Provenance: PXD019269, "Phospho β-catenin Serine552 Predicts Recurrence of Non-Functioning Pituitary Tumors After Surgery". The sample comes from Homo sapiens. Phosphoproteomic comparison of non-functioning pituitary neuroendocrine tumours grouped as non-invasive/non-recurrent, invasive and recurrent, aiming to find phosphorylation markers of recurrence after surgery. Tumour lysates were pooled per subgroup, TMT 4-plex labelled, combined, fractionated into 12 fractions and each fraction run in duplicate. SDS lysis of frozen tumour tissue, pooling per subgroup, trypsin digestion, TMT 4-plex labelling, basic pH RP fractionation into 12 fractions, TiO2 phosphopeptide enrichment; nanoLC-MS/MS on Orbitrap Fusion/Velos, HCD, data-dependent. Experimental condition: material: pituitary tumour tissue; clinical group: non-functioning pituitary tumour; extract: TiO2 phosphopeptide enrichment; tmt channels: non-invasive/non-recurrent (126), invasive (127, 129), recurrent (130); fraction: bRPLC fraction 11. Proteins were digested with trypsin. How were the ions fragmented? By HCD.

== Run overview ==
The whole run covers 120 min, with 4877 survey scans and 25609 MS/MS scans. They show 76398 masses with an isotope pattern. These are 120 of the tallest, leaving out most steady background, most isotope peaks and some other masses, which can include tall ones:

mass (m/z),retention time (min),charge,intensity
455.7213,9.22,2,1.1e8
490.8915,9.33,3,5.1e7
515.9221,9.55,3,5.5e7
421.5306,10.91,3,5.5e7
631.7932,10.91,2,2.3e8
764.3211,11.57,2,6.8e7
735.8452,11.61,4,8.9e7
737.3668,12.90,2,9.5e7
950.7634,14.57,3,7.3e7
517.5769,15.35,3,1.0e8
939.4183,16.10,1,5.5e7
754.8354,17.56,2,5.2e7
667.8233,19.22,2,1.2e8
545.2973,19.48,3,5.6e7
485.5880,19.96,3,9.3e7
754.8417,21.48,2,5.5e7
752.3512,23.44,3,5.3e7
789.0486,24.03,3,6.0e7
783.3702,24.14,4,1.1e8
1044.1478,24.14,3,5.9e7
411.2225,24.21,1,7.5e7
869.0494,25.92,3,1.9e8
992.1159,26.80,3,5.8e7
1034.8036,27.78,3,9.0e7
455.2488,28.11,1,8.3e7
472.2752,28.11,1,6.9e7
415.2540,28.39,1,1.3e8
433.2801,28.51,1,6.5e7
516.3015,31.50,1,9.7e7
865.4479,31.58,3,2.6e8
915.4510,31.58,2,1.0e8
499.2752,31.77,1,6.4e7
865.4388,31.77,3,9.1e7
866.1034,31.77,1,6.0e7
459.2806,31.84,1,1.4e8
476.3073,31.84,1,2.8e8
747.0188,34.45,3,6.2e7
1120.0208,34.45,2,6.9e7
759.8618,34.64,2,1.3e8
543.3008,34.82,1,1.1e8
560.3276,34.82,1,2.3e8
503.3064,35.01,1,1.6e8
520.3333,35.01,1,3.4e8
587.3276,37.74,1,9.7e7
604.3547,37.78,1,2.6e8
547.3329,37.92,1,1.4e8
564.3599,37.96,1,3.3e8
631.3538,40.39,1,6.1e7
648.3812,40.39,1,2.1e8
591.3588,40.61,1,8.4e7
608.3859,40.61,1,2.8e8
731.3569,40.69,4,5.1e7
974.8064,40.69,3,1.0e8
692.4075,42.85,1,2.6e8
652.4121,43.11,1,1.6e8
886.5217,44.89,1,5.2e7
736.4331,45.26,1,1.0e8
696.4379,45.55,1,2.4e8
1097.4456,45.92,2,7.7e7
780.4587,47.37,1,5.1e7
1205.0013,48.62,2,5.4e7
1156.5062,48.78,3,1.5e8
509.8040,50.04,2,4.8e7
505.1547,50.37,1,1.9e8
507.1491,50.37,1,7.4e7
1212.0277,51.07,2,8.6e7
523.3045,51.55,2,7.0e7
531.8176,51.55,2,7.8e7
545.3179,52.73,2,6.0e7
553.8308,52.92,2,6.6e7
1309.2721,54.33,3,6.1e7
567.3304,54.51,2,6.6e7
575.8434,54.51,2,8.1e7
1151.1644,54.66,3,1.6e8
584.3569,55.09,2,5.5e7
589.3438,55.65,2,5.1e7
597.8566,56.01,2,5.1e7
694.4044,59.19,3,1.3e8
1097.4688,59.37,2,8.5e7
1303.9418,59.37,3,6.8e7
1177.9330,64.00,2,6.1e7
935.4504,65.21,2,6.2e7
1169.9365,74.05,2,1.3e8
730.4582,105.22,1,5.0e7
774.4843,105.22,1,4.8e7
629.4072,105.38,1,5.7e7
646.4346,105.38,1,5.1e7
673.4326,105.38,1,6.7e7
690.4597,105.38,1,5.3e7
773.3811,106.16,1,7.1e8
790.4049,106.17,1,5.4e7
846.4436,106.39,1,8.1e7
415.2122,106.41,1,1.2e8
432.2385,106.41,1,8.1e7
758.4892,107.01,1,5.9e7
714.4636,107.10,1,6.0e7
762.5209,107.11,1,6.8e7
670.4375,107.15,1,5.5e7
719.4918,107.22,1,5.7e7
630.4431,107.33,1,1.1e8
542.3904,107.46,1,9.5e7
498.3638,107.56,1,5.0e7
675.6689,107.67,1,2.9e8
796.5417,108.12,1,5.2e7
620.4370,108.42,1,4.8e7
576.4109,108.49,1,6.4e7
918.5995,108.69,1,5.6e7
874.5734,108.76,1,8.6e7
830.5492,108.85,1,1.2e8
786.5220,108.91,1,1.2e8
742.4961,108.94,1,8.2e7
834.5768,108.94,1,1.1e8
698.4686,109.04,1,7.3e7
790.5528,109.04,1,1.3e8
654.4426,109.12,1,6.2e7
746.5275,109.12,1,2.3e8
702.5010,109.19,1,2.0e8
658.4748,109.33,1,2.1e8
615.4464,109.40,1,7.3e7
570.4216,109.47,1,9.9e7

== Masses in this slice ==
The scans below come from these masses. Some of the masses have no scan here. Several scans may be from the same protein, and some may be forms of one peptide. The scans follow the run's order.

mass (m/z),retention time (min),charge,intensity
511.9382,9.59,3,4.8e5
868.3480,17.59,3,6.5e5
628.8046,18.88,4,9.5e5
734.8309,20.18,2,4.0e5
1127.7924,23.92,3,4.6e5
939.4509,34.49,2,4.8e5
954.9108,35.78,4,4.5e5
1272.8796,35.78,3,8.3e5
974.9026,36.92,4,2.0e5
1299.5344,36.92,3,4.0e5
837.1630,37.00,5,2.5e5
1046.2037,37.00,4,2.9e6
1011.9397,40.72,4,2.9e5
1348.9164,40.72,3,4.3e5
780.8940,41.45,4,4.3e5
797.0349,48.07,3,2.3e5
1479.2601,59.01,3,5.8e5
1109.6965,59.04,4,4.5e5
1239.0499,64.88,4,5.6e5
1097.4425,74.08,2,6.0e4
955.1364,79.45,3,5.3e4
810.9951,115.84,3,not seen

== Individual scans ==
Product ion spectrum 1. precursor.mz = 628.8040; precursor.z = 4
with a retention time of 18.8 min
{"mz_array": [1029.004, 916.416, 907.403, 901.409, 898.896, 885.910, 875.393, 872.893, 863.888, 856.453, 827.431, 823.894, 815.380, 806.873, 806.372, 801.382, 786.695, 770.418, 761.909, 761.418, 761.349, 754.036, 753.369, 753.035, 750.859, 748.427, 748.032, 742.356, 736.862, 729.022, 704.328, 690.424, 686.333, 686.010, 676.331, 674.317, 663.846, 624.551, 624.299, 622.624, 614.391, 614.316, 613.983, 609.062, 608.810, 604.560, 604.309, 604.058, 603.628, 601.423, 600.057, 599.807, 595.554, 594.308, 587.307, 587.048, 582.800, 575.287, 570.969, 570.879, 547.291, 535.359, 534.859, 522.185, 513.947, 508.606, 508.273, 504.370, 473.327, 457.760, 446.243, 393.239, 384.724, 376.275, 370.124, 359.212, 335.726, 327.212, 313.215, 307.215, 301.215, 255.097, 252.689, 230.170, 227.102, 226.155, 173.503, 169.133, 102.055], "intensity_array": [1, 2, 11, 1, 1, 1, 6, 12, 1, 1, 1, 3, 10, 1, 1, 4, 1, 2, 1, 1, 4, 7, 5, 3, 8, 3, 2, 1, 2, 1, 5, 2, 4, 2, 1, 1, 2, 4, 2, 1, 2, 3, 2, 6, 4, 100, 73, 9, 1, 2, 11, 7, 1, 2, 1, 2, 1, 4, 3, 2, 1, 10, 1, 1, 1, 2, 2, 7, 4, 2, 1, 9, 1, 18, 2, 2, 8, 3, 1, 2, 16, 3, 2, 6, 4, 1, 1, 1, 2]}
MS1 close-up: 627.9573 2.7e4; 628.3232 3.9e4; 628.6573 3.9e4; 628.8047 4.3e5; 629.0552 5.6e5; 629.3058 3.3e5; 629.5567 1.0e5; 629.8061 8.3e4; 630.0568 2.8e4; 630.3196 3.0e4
What it could be: unassigned

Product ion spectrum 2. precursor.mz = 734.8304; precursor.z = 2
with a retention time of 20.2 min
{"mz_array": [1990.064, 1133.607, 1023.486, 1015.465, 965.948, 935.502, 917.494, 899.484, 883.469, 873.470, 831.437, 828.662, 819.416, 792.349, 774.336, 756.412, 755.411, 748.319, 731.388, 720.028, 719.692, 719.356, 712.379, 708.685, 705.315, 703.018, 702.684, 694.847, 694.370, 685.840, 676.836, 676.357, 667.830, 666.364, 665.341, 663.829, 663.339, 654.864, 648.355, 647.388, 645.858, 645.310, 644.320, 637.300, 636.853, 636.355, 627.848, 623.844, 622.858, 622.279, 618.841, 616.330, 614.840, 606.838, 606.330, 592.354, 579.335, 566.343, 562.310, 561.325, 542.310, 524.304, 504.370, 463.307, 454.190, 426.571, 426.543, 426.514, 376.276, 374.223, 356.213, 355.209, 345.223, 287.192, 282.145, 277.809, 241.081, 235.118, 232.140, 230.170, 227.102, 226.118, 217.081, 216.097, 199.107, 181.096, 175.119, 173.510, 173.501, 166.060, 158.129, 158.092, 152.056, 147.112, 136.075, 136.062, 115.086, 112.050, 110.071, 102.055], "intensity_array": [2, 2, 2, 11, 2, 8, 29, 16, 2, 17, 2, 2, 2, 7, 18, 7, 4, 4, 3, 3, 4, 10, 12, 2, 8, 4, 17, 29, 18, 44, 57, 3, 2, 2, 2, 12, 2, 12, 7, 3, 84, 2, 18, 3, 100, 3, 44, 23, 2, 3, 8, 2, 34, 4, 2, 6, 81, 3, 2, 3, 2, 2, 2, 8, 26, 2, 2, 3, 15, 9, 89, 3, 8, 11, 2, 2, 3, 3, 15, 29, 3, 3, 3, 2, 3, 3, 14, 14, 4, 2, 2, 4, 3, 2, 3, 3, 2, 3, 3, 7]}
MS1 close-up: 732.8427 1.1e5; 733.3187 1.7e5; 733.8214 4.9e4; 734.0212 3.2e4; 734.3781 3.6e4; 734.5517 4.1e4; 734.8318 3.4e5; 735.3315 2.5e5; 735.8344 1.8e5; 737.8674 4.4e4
What it could be: {"[TMT6plex]-GS[Phospho]PATS[Phospho]PHLGR": 0.55, "[TMT6plex]-GS[Phospho]PAT[Phospho]SPHLGR": 0.45}
From: Ras and Rab interactor 1 (RIN1, Q13671)
Explained peaks for the first candidate:
y(1)+ +R: 175.119
y(2)+ +G: 232.140
y(3)+ +L: 345.223
y(5)+ +PH: 579.335
y(9)+: 1015.465
b(1)+ +[TMT6plex]-G: 287.192
b(2)+ +S[Phospho]: 454.190
b(4)+ +PA: 622.279
y(1)-NH3+: 158.092
y(5)-NH3+: 562.310
y(6)-H3PO4+: 648.355
y(9)-H3PO4+: 917.494
b(2)-H3PO4+: 356.213
b(4)-H3PO4+: 524.304
b(5)-H2O+: 705.315
b(6)-H3PO4+: 792.349
precursor-H3PO4++: 685.840
immonium H: 110.071
intact tag: 230.170

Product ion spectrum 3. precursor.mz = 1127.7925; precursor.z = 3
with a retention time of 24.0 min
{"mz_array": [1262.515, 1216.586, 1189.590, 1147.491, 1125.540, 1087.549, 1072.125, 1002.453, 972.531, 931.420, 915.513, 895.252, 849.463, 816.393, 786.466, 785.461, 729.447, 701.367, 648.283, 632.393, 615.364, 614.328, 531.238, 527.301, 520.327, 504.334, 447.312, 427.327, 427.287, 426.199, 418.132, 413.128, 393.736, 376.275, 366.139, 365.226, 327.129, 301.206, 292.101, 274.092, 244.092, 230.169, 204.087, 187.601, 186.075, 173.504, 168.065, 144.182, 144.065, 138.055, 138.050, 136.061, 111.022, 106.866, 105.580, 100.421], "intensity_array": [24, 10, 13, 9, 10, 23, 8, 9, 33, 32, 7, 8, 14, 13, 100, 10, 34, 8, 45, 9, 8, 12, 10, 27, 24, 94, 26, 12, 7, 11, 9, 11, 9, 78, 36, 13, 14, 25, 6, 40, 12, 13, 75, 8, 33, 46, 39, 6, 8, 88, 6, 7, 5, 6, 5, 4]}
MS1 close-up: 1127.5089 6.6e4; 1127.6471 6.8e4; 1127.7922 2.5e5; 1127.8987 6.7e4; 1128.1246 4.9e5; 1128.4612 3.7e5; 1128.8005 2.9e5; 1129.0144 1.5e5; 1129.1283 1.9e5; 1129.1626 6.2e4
What it could be: {"[TMT6plex]-APESSDDSEDS[Phospho]SDSSSGSEEDGEGPQGAK[TMT6plex]": 0.20, "[TMT6plex]-APESSDDSEDSS[Phospho]DSSSGSEEDGEGPQGAK[TMT6plex]": 0.20, "[TMT6plex]-APESSDDSEDSSDS[Phospho]SSGSEEDGEGPQGAK[TMT6plex]": 0.15, "[TMT6plex]-APESSDDSEDSSDSS[Phospho]SGSEEDGEGPQGAK[TMT6plex]": 0.15}
From: Treacle protein (TCOF1, Q13428), if the peptide is right
Explained peaks for the first candidate:
y(1)+ +K[TMT6plex]: 376.275
y(2)+ +A: 447.312
y(3)+ +G: 504.334
y(4)+ +Q: 632.393
y(5)+ +P: 729.447
y(5)++: 365.226
y(6)+ +G: 786.466
y(6)++: 393.736
y(7)+ +E: 915.513
y(8)+ +G: 972.531
y(9)+ +D: 1087.549
b(1)+ +[TMT6plex]-A: 301.206
b(3)+ +PE: 527.301
b(4)+ +S: 614.328
b(5)+ +S: 701.367
b(6)+ +D: 816.393
b(7)+ +D: 931.420
b(9)+ +SE: 1147.491
b(10)+ +D: 1262.515
y(4)-NH3+: 615.364
internal GEG: 244.092
intact tag: 230.169

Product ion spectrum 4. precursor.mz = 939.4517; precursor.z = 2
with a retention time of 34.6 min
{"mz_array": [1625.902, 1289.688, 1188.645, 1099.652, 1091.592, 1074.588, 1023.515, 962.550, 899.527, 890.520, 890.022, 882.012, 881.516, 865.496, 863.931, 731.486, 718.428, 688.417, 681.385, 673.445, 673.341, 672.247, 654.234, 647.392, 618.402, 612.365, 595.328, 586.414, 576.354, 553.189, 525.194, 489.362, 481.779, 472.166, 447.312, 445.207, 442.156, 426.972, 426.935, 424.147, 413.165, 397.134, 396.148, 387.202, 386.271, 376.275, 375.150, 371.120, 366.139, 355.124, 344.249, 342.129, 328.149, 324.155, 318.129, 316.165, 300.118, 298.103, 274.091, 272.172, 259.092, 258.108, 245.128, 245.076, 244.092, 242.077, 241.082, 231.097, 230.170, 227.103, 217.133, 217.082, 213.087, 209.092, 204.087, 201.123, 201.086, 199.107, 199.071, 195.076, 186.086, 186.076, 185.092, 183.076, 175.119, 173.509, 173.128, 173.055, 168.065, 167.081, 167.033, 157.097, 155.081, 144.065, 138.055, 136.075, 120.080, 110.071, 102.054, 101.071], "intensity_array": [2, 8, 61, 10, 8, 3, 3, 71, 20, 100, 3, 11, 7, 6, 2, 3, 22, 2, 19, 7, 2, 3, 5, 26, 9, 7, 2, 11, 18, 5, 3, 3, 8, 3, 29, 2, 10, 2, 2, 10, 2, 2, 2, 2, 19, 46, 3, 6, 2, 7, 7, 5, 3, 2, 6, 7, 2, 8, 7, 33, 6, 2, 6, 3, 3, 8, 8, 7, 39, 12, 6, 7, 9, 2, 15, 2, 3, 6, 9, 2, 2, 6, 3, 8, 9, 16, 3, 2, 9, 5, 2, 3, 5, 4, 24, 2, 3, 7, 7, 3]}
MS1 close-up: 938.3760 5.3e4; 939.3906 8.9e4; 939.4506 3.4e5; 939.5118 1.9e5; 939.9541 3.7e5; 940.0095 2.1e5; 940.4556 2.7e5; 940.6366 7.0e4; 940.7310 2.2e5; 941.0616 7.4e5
What it could be: {"EADGSETPEPFAAEAK[TMT6plex]": 0.99}
From: Staphylococcal nuclease domain-containing protein 1 (SND1, Q7KZF4)
Explained peaks:
y(1)+ +K[TMT6plex]: 376.275
y(2)+ +A: 447.312
y(3)+ +E: 576.354
y(4)+ +A: 647.392
y(5)+ +A: 718.428
y(6)+ +F: 865.496
y(7)+ +P: 962.550
y(8)+ +E: 1091.592
y(9)+ +P: 1188.645
y(10)+ +T: 1289.688
b(2)+ +EA: 201.086
b(2)-H2O+: 183.076
b(3)-H2O+: 298.103
b(4)-H2O+: 355.124
b(5)-H2O+: 442.156
b(7)-H2O+: 672.247
a(1)+: 102.054
internal ADG: 244.092
internal SET-H2O: 300.118
internal PFA: 316.165
internal SET: 318.129
internal PEP: 324.155
internal ETP: 328.149
internal GSET: 375.150
internal PFAA: 387.202
internal EPFA: 445.207
immonium F: 120.080
intact tag: 230.170

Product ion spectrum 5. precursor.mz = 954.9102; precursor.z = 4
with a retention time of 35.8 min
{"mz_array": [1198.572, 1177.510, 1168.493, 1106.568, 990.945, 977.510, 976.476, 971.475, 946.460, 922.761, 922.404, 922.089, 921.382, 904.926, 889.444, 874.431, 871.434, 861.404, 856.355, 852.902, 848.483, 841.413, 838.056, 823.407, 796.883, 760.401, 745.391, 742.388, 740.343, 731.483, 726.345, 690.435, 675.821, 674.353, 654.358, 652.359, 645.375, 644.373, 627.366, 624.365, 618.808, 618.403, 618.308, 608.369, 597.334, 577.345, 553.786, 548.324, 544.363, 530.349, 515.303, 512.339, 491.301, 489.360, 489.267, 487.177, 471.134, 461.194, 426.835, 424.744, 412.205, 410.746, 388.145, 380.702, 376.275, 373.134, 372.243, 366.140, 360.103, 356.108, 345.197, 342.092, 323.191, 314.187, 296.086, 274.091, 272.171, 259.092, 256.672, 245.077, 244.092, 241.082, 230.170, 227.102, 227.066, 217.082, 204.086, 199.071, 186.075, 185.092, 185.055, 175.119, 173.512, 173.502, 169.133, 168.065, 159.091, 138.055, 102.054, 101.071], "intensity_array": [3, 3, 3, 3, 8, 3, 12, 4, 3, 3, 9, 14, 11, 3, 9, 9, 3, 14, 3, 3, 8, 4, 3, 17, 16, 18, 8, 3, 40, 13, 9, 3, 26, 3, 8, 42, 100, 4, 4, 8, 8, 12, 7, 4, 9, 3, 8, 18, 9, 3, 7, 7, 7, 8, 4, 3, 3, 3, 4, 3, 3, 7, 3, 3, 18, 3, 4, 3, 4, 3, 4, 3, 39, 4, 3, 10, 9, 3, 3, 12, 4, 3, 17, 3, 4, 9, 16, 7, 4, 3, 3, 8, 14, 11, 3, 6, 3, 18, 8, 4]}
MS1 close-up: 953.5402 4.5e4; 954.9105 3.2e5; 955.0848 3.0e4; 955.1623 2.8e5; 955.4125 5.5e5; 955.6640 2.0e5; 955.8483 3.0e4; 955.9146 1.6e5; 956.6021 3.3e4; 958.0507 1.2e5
What it could be: {"[TMT6plex]-DLGHPVEEEDELESGDQEDEDDESEDPGK[TMT6plex]D": 0.99}
From: General vesicular transport factor p115 (USO1, O60763)
Explained peaks:
y(2)+ +K[TMT6plex]D: 491.301
y(3)+ +G: 548.324
y(4)+ +P: 645.375
y(4)++: 323.191
y(5)+ +D: 760.401
y(5)++: 380.702
y(6)+ +E: 889.444
y(7)+ +S: 976.476
b(1)+ +[TMT6plex]-D: 345.197
b(3)+ +LG: 515.303
b(4)+ +H: 652.359
b(6)+ +PV: 848.483
b(6)++: 424.744
b(7)++ +E: 489.267
b(8)+ +E: 1106.568
b(8)++: 553.786
b(9)++ +E: 618.308
b(10)++ +D: 675.821
b(11)++ +E: 740.343
b(12)++ +L: 796.883
b(13)++ +E: 861.404
b(14)++ +S: 904.926
b(16)++ +GD: 990.945
y(4)-H2O+: 627.366
y(4)-H2O++: 314.187
y(5)-H2O+: 742.388
y(6)-H2O+: 871.434
b(19)-NH3++: 1168.493
a(4)+: 624.365
internal ES-H2O: 199.071
internal ES: 217.082
internal ED-H2O: 227.066
internal EE-H2O: 241.082
internal DQ: 244.092
internal ED: 245.077
internal EE: 259.092
internal DED-H2O: 342.092
internal DED: 360.103
internal DQE: 373.134
internal SGDQ: 388.145
internal PGK[TMT6plex]: 512.339
immonium Q: 101.071
immonium E: 102.054
intact tag: 230.170
b(9)++ iso1: 618.808

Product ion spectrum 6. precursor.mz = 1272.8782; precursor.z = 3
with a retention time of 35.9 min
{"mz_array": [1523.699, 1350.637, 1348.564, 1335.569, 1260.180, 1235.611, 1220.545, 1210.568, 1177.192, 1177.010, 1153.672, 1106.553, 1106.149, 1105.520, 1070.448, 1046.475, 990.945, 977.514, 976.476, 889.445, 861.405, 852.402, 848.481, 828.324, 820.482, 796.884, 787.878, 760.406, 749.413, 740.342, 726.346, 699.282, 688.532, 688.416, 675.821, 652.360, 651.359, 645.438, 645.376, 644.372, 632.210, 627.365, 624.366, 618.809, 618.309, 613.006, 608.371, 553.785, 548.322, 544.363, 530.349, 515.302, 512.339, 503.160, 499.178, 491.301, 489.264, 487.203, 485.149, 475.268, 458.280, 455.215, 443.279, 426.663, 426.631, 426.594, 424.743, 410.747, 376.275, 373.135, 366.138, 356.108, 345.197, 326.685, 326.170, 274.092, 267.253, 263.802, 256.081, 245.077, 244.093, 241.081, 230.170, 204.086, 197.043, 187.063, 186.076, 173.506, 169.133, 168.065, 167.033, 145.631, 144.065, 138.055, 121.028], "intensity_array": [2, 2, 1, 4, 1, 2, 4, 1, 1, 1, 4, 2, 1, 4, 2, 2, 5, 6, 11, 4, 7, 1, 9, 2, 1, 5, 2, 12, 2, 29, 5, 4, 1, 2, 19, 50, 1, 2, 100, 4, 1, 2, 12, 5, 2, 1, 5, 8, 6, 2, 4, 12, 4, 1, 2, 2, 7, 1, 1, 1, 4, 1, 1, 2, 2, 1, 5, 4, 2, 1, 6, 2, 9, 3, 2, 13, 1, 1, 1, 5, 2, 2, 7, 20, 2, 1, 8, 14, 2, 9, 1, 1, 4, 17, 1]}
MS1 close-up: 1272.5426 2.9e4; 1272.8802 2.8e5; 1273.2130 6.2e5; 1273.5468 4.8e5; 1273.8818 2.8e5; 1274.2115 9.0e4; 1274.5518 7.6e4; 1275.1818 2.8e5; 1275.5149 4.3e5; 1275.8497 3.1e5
Same neutral mass as scan 5, at another charge and at about the same time. Shared peaks include scan 5's b(13)++, b(16)++, y(2)+, y(3)+, y(4)+, y(5)+, y(6)+ and y(7)+.
What it could be: {"[TMT6plex]-DLGHPVEEEDELESGDQEDEDDESEDPGK[TMT6plex]D": 0.99}
From: General vesicular transport factor p115 (USO1, O60763)
Explained peaks:
y(2)+ +K[TMT6plex]D: 491.301
y(3)+ +G: 548.322
y(4)+ +P: 645.376
y(5)+ +D: 760.406
y(6)+ +E: 889.445
y(7)+ +S: 976.476
y(8)+ +E: 1105.520
y(9)+ +D: 1220.545
y(10)+ +D: 1335.569
b(1)+ +[TMT6plex]-D: 345.197
b(2)+ +L: 458.280
b(3)+ +G: 515.302
b(4)+ +H: 652.360
b(4)++: 326.685
b(5)+ +P: 749.413
b(6)+ +V: 848.481
b(6)++: 424.743
b(7)+ +E: 977.514
b(7)++: 489.264
b(8)++ +E: 553.785
b(9)+ +E: 1235.611
b(9)++: 618.309
b(10)+ +D: 1350.637
b(10)++: 675.821
b(11)++ +E: 740.342
b(12)++ +L: 796.884
b(13)++ +E: 861.405
b(16)++ +SGD: 990.945
b(19)++ +QED: 1177.010
y(4)-H2O+: 627.365
b(12)-H2O++: 787.878
b(13)-H2O++: 852.402
a(4)+: 624.366
a(6)+: 820.482
internal DQ: 244.093
internal ED: 245.077
internal PVE: 326.170
internal DQE: 373.135
internal PVEE: 455.215
internal VEEE: 487.203
internal EEED: 503.160
internal PGK[TMT6plex]: 512.339
internal PVEEED: 699.282
intact tag: 230.170

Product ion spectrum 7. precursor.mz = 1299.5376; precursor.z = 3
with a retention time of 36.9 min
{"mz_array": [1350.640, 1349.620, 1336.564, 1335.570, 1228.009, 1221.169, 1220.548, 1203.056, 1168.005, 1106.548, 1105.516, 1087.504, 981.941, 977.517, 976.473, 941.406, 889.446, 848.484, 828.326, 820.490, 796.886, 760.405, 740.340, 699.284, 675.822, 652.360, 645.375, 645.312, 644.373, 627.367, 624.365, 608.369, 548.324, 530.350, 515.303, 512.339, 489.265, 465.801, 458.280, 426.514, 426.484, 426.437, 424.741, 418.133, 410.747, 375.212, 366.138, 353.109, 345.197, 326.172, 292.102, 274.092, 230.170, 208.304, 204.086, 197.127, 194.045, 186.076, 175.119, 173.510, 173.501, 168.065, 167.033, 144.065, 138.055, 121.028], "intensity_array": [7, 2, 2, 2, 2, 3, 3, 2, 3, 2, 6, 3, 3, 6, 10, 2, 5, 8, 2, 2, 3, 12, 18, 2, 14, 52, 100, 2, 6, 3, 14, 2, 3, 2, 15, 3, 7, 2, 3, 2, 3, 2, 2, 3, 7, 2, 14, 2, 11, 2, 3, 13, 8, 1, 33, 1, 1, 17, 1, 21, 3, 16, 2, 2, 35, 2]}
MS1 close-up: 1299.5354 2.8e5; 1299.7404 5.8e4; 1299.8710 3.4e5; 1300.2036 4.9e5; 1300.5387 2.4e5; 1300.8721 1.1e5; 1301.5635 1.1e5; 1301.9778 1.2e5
Against scan 6, this peptide measures about 79.98 Da heavier. The peaks in common include scan 6's y(3)+, y(4)+, y(5)+, y(6)+, y(7)+, y(8)+, y(9)+ and y(10)+.
What it could be: {"[TMT6plex]-DLGHPVEEEDELES[Phospho]GDQEDEDDESEDPGK[TMT6plex]D": 0.99}
From: General vesicular transport factor p115 (USO1, O60763)
Explained peaks:
y(3)+ +GK[TMT6plex]D: 548.324
y(4)+ +P: 645.375
y(5)+ +D: 760.405
y(6)+ +E: 889.446
y(7)+ +S: 976.473
y(8)+ +E: 1105.516
y(9)+ +D: 1220.548
y(10)+ +D: 1335.570
b(1)+ +[TMT6plex]-D: 345.197
b(2)+ +L: 458.280
b(3)+ +G: 515.303
b(4)+ +H: 652.360
b(5)++ +P: 375.212
b(6)+ +V: 848.484
b(6)++: 424.741
b(7)+ +E: 977.517
b(7)++: 489.265
b(10)+ +EED: 1350.640
b(10)++: 675.822
b(11)++ +E: 740.340
b(12)++ +L: 796.886
y(4)-H2O+: 627.367
y(8)-H2O+: 1087.504
b(16)-H3PO4++: 981.941
b(19)-H3PO4++: 1168.005
a(4)+: 624.365
a(6)+: 820.490
internal PV: 197.127
internal PVE: 326.172
internal PGK[TMT6plex]: 512.339
internal PVEEED: 699.284
intact tag: 230.170
y(10)+ iso1: 1336.564

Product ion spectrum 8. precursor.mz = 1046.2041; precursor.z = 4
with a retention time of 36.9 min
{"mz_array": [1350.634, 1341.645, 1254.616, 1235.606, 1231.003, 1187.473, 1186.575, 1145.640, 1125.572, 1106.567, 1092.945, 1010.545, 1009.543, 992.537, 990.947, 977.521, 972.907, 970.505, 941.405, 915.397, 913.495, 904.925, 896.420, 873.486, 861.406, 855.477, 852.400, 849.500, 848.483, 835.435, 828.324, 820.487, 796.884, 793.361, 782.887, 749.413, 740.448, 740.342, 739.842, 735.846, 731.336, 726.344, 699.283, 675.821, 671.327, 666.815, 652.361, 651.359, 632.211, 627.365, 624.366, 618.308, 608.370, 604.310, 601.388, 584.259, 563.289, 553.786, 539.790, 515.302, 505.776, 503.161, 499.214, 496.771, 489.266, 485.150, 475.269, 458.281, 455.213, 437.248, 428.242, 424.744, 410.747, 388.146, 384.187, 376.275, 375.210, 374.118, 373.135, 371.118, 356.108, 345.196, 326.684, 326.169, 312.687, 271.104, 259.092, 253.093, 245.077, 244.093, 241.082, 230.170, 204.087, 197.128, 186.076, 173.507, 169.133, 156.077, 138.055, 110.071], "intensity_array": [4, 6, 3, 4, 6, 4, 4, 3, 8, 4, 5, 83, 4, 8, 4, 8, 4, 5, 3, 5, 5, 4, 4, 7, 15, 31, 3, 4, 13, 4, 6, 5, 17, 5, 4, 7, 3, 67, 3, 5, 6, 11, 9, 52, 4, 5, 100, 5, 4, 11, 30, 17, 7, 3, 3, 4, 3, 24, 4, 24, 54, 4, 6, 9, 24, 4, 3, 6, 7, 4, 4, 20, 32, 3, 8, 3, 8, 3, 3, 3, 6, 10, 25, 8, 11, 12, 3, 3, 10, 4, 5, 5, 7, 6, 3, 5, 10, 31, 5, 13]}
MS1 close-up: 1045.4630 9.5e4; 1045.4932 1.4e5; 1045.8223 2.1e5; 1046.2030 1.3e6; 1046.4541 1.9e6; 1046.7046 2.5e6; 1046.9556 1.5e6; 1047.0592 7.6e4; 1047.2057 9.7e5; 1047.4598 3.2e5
Compared with scan 6, the neutral mass is about 365.17 Da heavier. The peaks in common include that scan's b(9)+, b(9)++, b(10)+, b(10)++, b(11)++, b(12)++, b(13)++ and b(16)++. Shifted by that mass: scan 6's y(3)+ to 913.495 (y(6)+ here), y(4)+ to 1010.545 (y(7)+ here), y(5)+ to 1125.572 (y(8)+ here), y(6)+ to 1254.616 (y(9)+ here), y(7)+ to 1341.645 (y(10)+ here).
What it could be: {"[TMT6plex]-DLGHPVEEEDELESGDQEDEDDESEDPGK[TMT6plex]DLDH": 0.99}
From: General vesicular transport factor p115 (USO1, O60763)
Explained peaks:
y(1)+ +H: 156.077
y(2)+ +D: 271.104
y(3)+ +L: 384.187
y(4)+ +D: 499.214
y(6)+ +GK[TMT6plex]: 913.495
y(7)+ +P: 1010.545
y(7)++: 505.776
y(8)+ +D: 1125.572
y(8)++: 563.289
y(9)+ +E: 1254.616
y(10)+ +S: 1341.645
y(10)++: 671.327
y(11)++ +E: 735.846
y(12)++ +D: 793.361
y(14)++ +ED: 915.397
y(15)++ +D: 972.907
y(19)++: 1187.473
y(20)++ +S: 1231.003
b(1)+ +[TMT6plex]-D: 345.196
b(2)+ +L: 458.281
b(3)+ +G: 515.302
b(4)+ +H: 652.361
b(4)++: 326.684
b(5)+ +P: 749.413
b(5)++: 375.210
b(6)+ +V: 848.483
b(6)++: 424.744
b(7)+ +E: 977.521
b(7)++: 489.266
b(8)+ +E: 1106.567
b(8)++: 553.786
b(9)+ +E: 1235.606
b(9)++: 618.308
b(10)+ +D: 1350.634
b(10)++: 675.821
b(11)++ +E: 740.342
b(12)++ +L: 796.884
b(13)++ +E: 861.406
b(14)++ +S: 904.925
b(16)++ +GD: 990.947
y(2)-H2O+: 253.093
y(7)-H2O+: 992.537
y(7)-H2O++: 496.771
y(17)-NH3++: 1092.945
b(10)-H2O++: 666.815
b(11)-H2O++: 731.336
b(13)-H2O++: 852.400
a(4)+: 624.366
a(6)+: 820.487
internal PV-CO: 169.133
internal PV: 197.128
internal EE-H2O: 241.082
internal DQ: 244.093
internal ED: 245.077
internal EE: 259.092
internal PVE: 326.169
internal EED-H2O: 356.108
internal DQE: 373.135
internal EED: 374.118
internal SGDQ: 388.146
internal PVEE: 455.213
internal EEED: 503.161
internal PVEEE: 584.259
internal DPGK[TMT6plex]: 627.365
internal PVEEED: 699.283
internal PGK[TMT6plex]DL: 740.448
internal PGK[TMT6plex]DLD: 855.477
immonium H: 110.071
intact tag: 230.170

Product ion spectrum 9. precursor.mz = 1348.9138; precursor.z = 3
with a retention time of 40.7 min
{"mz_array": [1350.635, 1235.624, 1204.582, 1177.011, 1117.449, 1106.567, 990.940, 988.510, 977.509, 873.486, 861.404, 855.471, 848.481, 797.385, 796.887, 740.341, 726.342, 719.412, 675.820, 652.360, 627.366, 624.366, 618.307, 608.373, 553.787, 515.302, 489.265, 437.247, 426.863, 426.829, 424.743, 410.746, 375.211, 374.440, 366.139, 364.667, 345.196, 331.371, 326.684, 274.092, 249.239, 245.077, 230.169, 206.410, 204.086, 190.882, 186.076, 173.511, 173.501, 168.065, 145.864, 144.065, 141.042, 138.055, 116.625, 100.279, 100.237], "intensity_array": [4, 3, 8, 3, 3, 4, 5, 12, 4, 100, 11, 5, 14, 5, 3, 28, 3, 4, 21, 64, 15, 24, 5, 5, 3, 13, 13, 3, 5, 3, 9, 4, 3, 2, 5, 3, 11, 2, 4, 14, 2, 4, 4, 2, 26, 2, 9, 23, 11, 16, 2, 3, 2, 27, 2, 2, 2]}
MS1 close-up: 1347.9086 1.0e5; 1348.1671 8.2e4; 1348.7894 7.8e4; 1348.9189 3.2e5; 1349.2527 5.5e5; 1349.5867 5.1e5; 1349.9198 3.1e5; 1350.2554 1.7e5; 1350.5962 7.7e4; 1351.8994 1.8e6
Compared with scan 8, this peptide measures about 137.07 Da lighter. Shared peaks include scan 8's b(8)++, b(9)++, b(10)+, b(10)++, b(11)++, b(12)++, b(13)++ and b(16)++. Moved by the same mass, divided by the ion's charge: that scan's y(7)+ to 873.486 (y(6)+ here), y(7)++ to 437.247 (y(6)++ here), y(8)+ to 988.510 (y(7)+ here), y(10)+ to 1204.582 (y(9)+ here).
What it could be: {"[TMT6plex]-DLGHPVEEEDELESGDQEDEDDESEDPGK[TMT6plex]DLD": 0.99}
From: General vesicular transport factor p115 (USO1, O60763)
Explained peaks:
y(4)+: 719.412
y(6)+ +PG: 873.486
y(6)++: 437.247
y(7)+ +D: 988.510
y(9)+ +SE: 1204.582
b(1)+ +[TMT6plex]-D: 345.196
b(3)+ +LG: 515.302
b(4)+ +H: 652.360
b(4)++: 326.684
b(5)++ +P: 375.211
b(6)+ +V: 848.481
b(6)++: 424.743
b(7)++ +E: 489.265
b(8)+ +E: 1106.567
b(8)++: 553.787
b(9)++ +E: 618.307
b(10)+ +D: 1350.635
b(10)++: 675.820
b(11)++ +E: 740.341
b(12)++ +L: 796.887
b(13)++ +E: 861.404
b(16)++ +SGD: 990.940
b(19)++ +QED: 1177.011
y(6)-H2O+: 855.471
a(4)+: 624.366
internal ED: 245.077
internal DPGK[TMT6plex]: 627.366
intact tag: 230.169
b(12)++ iso1: 797.385

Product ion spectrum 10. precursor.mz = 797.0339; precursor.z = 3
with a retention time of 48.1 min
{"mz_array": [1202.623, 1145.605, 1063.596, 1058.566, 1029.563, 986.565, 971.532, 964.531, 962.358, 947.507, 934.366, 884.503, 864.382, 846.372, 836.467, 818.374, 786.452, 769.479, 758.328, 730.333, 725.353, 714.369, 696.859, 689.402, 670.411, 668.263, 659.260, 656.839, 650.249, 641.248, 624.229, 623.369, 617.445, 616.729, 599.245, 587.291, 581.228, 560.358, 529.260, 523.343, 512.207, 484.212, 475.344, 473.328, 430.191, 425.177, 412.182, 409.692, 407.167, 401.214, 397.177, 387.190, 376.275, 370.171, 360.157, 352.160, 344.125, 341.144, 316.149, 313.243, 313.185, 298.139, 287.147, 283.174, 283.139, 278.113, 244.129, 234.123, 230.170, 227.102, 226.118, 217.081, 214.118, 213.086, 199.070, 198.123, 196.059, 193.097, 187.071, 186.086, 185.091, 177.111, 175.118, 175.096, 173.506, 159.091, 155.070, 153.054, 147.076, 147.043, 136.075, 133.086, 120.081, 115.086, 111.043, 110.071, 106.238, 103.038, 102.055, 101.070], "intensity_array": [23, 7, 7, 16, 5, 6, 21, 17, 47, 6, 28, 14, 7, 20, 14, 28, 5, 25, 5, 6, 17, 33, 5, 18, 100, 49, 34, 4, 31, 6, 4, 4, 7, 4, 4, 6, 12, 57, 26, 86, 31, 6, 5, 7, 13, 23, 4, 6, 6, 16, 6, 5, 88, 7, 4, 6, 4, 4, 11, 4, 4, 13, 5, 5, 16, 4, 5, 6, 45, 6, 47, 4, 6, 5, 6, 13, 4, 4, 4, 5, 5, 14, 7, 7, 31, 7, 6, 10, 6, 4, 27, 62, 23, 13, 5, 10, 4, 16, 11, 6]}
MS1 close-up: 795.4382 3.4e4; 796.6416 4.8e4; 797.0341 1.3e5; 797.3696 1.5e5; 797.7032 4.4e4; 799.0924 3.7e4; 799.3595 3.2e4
What it could be: {"[Acetyl]-ASSHSSS[Phospho]PVPQGSSSDVFFK[TMT6plex]": 0.95}
From: Vacuolar protein sorting-associated protein 54 (VPS54, Q9P1Q0)
Explained peaks:
y(1)+ +K[TMT6plex]: 376.275
y(2)+ +F: 523.343
y(3)+ +F: 670.411
y(4)+ +V: 769.479
y(5)+ +D: 884.503
y(6)+ +S: 971.532
y(7)+ +S: 1058.566
y(8)+ +S: 1145.605
y(9)+ +G: 1202.623
y(11)++ +PQ: 714.369
b(4)+: 425.177
b(5)+ +S: 512.207
b(6)+ +S: 599.245
b(9)+ +S[Phospho]PV: 962.358
y(10)-H2O++: 656.839
b(4)-H2O+: 407.167
b(6)-H2O+: 581.228
b(7)-H3PO4+: 668.263
b(9)-H3PO4+: 864.382
a(5)+: 484.212
a(9)+: 934.366
internal QG: 186.086
internal PQ-CO: 198.123
internal PQ: 226.118
internal PQG: 283.139
internal PQGS: 370.171
immonium Q: 101.070
immonium H: 110.071
immonium F: 120.081
intact tag: 230.170

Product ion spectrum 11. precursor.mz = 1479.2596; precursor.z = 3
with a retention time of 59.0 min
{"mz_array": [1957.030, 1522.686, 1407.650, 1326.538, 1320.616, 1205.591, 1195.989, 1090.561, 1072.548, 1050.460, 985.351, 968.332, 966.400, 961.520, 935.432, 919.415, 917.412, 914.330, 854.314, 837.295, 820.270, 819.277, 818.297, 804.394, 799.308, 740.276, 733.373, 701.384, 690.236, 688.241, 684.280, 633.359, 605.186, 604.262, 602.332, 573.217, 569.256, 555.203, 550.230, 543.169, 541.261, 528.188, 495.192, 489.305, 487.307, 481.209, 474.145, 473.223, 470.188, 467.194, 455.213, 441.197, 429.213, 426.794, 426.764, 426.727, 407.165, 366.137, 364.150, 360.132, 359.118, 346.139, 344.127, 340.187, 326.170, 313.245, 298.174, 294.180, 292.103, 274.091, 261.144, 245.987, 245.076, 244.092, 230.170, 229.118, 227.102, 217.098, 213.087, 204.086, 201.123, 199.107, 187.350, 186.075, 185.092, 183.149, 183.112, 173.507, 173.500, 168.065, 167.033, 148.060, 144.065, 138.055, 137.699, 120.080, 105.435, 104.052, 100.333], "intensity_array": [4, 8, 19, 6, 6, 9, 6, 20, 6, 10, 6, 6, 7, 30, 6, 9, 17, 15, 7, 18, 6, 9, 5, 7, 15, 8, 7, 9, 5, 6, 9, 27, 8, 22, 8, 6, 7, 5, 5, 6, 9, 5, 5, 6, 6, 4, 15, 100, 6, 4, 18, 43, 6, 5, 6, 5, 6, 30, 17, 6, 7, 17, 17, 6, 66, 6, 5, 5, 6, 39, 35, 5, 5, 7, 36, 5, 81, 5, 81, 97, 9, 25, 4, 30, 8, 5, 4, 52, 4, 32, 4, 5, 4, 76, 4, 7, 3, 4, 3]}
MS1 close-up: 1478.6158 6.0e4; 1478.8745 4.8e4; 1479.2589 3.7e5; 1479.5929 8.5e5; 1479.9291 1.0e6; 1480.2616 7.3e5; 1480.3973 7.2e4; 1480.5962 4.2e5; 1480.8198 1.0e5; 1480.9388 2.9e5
What it could be: {"FSEMMNNMGGDEDVDLPEVDGADDDSQDSDDEK[TMT6plex]MPDLE": 0.90}
From: Prostaglandin E synthase 3 (PTGES3, Q15185)
Explained peaks:
y(1)+ +E: 148.060
y(2)+ +L: 261.144
y(4)+ +PD: 473.223
y(5)+ +M: 604.262
y(6)+ +K[TMT6plex]: 961.520
y(7)+ +E: 1090.561
y(8)+ +D: 1205.591
y(9)+ +D: 1320.616
y(10)+ +S: 1407.650
y(11)+ +D: 1522.686
b(3)+ +FSE: 364.150
b(4)+ +M: 495.192
b(6)+ +MN: 740.276
b(7)+ +N: 854.314
b(8)+ +M: 985.351
y(4)-H2O+: 455.213
y(7)-H2O+: 1072.548
b(2)-H2O+: 217.098
b(3)-H2O+: 346.139
b(7)-NH3+: 837.295
b(8)-NH3+: 968.332
a(4)+: 467.194
internal DGA: 244.092
internal DLP: 326.170
internal LPE: 340.187
internal MPD: 344.127
internal GGDE: 359.118
internal MNN: 360.132
internal PEVD: 441.197
internal PEVDGA: 569.256
internal DEK[TMT6plex]: 602.332
internal K[TMT6plex]MPD: 701.384
internal DEK[TMT6plex]M: 733.373
immonium M: 104.052
immonium F: 120.080
intact tag: 230.170

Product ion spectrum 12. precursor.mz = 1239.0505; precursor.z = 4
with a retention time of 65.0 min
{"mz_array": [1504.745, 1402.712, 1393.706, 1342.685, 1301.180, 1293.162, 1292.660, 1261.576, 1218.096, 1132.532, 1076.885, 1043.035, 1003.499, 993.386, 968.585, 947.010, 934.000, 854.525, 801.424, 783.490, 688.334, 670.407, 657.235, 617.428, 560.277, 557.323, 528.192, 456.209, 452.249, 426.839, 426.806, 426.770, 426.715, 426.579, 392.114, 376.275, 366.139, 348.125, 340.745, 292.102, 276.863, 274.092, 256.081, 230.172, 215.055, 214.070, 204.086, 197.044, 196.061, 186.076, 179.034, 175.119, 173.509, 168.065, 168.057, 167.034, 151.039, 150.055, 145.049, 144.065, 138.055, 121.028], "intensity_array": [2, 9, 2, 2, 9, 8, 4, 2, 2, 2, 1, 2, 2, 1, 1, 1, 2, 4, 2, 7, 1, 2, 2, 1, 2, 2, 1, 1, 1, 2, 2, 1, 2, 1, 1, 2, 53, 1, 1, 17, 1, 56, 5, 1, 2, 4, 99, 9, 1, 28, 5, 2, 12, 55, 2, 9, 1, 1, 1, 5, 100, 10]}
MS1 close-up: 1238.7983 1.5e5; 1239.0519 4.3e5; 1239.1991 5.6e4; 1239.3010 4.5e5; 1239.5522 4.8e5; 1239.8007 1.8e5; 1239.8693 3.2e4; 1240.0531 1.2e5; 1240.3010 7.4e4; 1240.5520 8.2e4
What it could be: {"[TMT6plex]-AQQLLANSTALEEAMLQEQQR with an N-glycan of about 2352 Da, composition not settled": 0.90}
From: Laminin subunit alpha-5 (LAMA5, O15230)
Explained peaks:
y(1)+ +R: 175.119
y(4)+ +EQQ: 560.277
y(5)+ +Q: 688.334
y(6)+ +L: 801.424
y(8)+ +AM: 1003.499
y(9)+ +E: 1132.532
y(10)+ +E: 1261.576
b(3)+ +[TMT6plex]-AQQ: 557.323
b(4)+ +L: 670.407
b(5)+ +L: 783.490
b(6)+ +A: 854.525
HexNAc fragment oxonium: 138.055
HexNAc fragment oxonium: 144.065
HexNAc-2H2O oxonium: 168.065
HexNAc-H2O oxonium: 186.076
HexNAc oxonium: 204.086
NeuAc-H2O oxonium: 274.092
NeuAc oxonium: 292.102
HexHexNAc oxonium: 366.139
Hex2HexNAc oxonium: 528.192
HexHexNAcNeuAc oxonium: 657.235
Y0++: 1301.180
Y1++: 1402.712
intact tag: 230.172

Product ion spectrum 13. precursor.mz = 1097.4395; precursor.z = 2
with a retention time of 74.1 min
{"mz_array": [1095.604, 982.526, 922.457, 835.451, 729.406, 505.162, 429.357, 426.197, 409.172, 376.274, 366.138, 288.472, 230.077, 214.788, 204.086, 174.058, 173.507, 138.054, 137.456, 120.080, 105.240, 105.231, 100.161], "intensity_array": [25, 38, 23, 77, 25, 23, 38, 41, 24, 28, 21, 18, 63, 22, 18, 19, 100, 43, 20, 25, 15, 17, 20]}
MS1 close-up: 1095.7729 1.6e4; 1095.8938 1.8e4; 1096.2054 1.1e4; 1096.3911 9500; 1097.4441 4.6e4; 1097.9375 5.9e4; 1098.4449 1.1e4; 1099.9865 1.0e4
What it could be: unknown

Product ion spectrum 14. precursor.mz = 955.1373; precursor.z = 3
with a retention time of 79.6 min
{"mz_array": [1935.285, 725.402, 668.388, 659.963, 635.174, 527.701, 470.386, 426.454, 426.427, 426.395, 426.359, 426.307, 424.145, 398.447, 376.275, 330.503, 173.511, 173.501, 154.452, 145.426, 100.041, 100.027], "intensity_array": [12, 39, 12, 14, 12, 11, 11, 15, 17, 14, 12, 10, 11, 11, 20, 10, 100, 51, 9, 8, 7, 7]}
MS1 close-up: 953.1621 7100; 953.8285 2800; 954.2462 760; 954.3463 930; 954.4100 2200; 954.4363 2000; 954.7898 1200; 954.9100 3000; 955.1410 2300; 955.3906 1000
What it could be: no peptide assigned

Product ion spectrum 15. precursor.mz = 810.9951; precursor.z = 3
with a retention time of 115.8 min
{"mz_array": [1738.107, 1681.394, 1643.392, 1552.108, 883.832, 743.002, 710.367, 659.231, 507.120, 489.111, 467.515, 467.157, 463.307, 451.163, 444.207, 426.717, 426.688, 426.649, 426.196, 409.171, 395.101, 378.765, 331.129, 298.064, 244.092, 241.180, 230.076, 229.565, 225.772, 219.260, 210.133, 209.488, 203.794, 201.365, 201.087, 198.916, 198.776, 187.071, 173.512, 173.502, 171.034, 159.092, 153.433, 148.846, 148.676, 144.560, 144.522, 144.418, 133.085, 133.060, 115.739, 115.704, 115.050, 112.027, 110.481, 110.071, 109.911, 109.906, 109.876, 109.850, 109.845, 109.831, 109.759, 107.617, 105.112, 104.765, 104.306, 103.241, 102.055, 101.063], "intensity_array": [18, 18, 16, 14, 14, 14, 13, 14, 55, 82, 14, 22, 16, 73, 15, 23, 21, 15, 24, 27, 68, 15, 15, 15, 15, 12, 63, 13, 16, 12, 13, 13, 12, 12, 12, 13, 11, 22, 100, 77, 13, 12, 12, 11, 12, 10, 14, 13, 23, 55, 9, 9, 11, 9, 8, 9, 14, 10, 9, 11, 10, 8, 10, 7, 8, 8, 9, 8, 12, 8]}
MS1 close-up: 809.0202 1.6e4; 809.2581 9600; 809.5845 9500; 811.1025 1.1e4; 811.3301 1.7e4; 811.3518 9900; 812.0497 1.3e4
What it could be: none found

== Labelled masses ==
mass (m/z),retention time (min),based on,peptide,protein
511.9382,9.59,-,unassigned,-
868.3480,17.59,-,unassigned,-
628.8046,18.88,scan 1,unassigned,-
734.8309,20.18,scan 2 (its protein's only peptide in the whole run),[TMT6plex]-GS[Phospho]PATS[Phospho]PHLGR (site uncertain),RIN1 (rests on one peptide)
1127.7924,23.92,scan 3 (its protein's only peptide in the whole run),[TMT6plex]-APESSDDSEDS[Phospho]SDSSSGSEEDGEGPQGAK[TMT6plex] (only a guess),"TCOF1, if the peptide is right (rests on one peptide)"
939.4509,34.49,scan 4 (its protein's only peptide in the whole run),EADGSETPEPFAAEAK[TMT6plex],SND1 (rests on one peptide)
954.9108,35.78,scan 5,[TMT6plex]-DLGHPVEEEDELESGDQEDEDDESEDPGK[TMT6plex]D,USO1
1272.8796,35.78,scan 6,[TMT6plex]-DLGHPVEEEDELESGDQEDEDDESEDPGK[TMT6plex]D,USO1
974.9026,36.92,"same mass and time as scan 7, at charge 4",[TMT6plex]-DLGHPVEEEDELES[Phospho]GDQEDEDDESEDPGK[TMT6plex]D,USO1
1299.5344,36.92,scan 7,[TMT6plex]-DLGHPVEEEDELES[Phospho]GDQEDEDDESEDPGK[TMT6plex]D,USO1
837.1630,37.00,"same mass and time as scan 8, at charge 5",[TMT6plex]-DLGHPVEEEDELESGDQEDEDDESEDPGK[TMT6plex]DLDH,USO1
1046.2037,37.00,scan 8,[TMT6plex]-DLGHPVEEEDELESGDQEDEDDESEDPGK[TMT6plex]DLDH,USO1
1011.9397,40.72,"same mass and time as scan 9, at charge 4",[TMT6plex]-DLGHPVEEEDELESGDQEDEDDESEDPGK[TMT6plex]DLD,USO1
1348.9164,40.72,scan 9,[TMT6plex]-DLGHPVEEEDELESGDQEDEDDESEDPGK[TMT6plex]DLD,USO1
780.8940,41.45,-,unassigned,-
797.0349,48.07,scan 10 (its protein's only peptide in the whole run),[Acetyl]-ASSHSSS[Phospho]PVPQGSSSDVFFK[TMT6plex],VPS54 (rests on one peptide)
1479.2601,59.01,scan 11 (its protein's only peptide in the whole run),FSEMMNNMGGDEDVDLPEVDGADDDSQDSDDEK[TMT6plex]MPDLE,PTGES3 (rests on one peptide)
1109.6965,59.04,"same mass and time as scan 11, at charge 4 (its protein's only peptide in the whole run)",FSEMMNNMGGDEDVDLPEVDGADDDSQDSDDEK[TMT6plex]MPDLE,PTGES3 (rests on one peptide)
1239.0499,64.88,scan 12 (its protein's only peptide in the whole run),"[TMT6plex]-AQQLLANSTALEEAMLQEQQR with an N-glycan of about 2352 Da, composition not settled",LAMA5 (rests on one peptide)
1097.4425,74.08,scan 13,unassigned,-
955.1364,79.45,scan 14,unassigned,-
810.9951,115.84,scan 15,unassigned,-

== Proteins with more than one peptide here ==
- Scans 5, 6, 7, 8 and 9: 3 peptides of General vesicular transport factor p115 (USO1, O60763). These scans cover residues 929-961 of its 962 residues.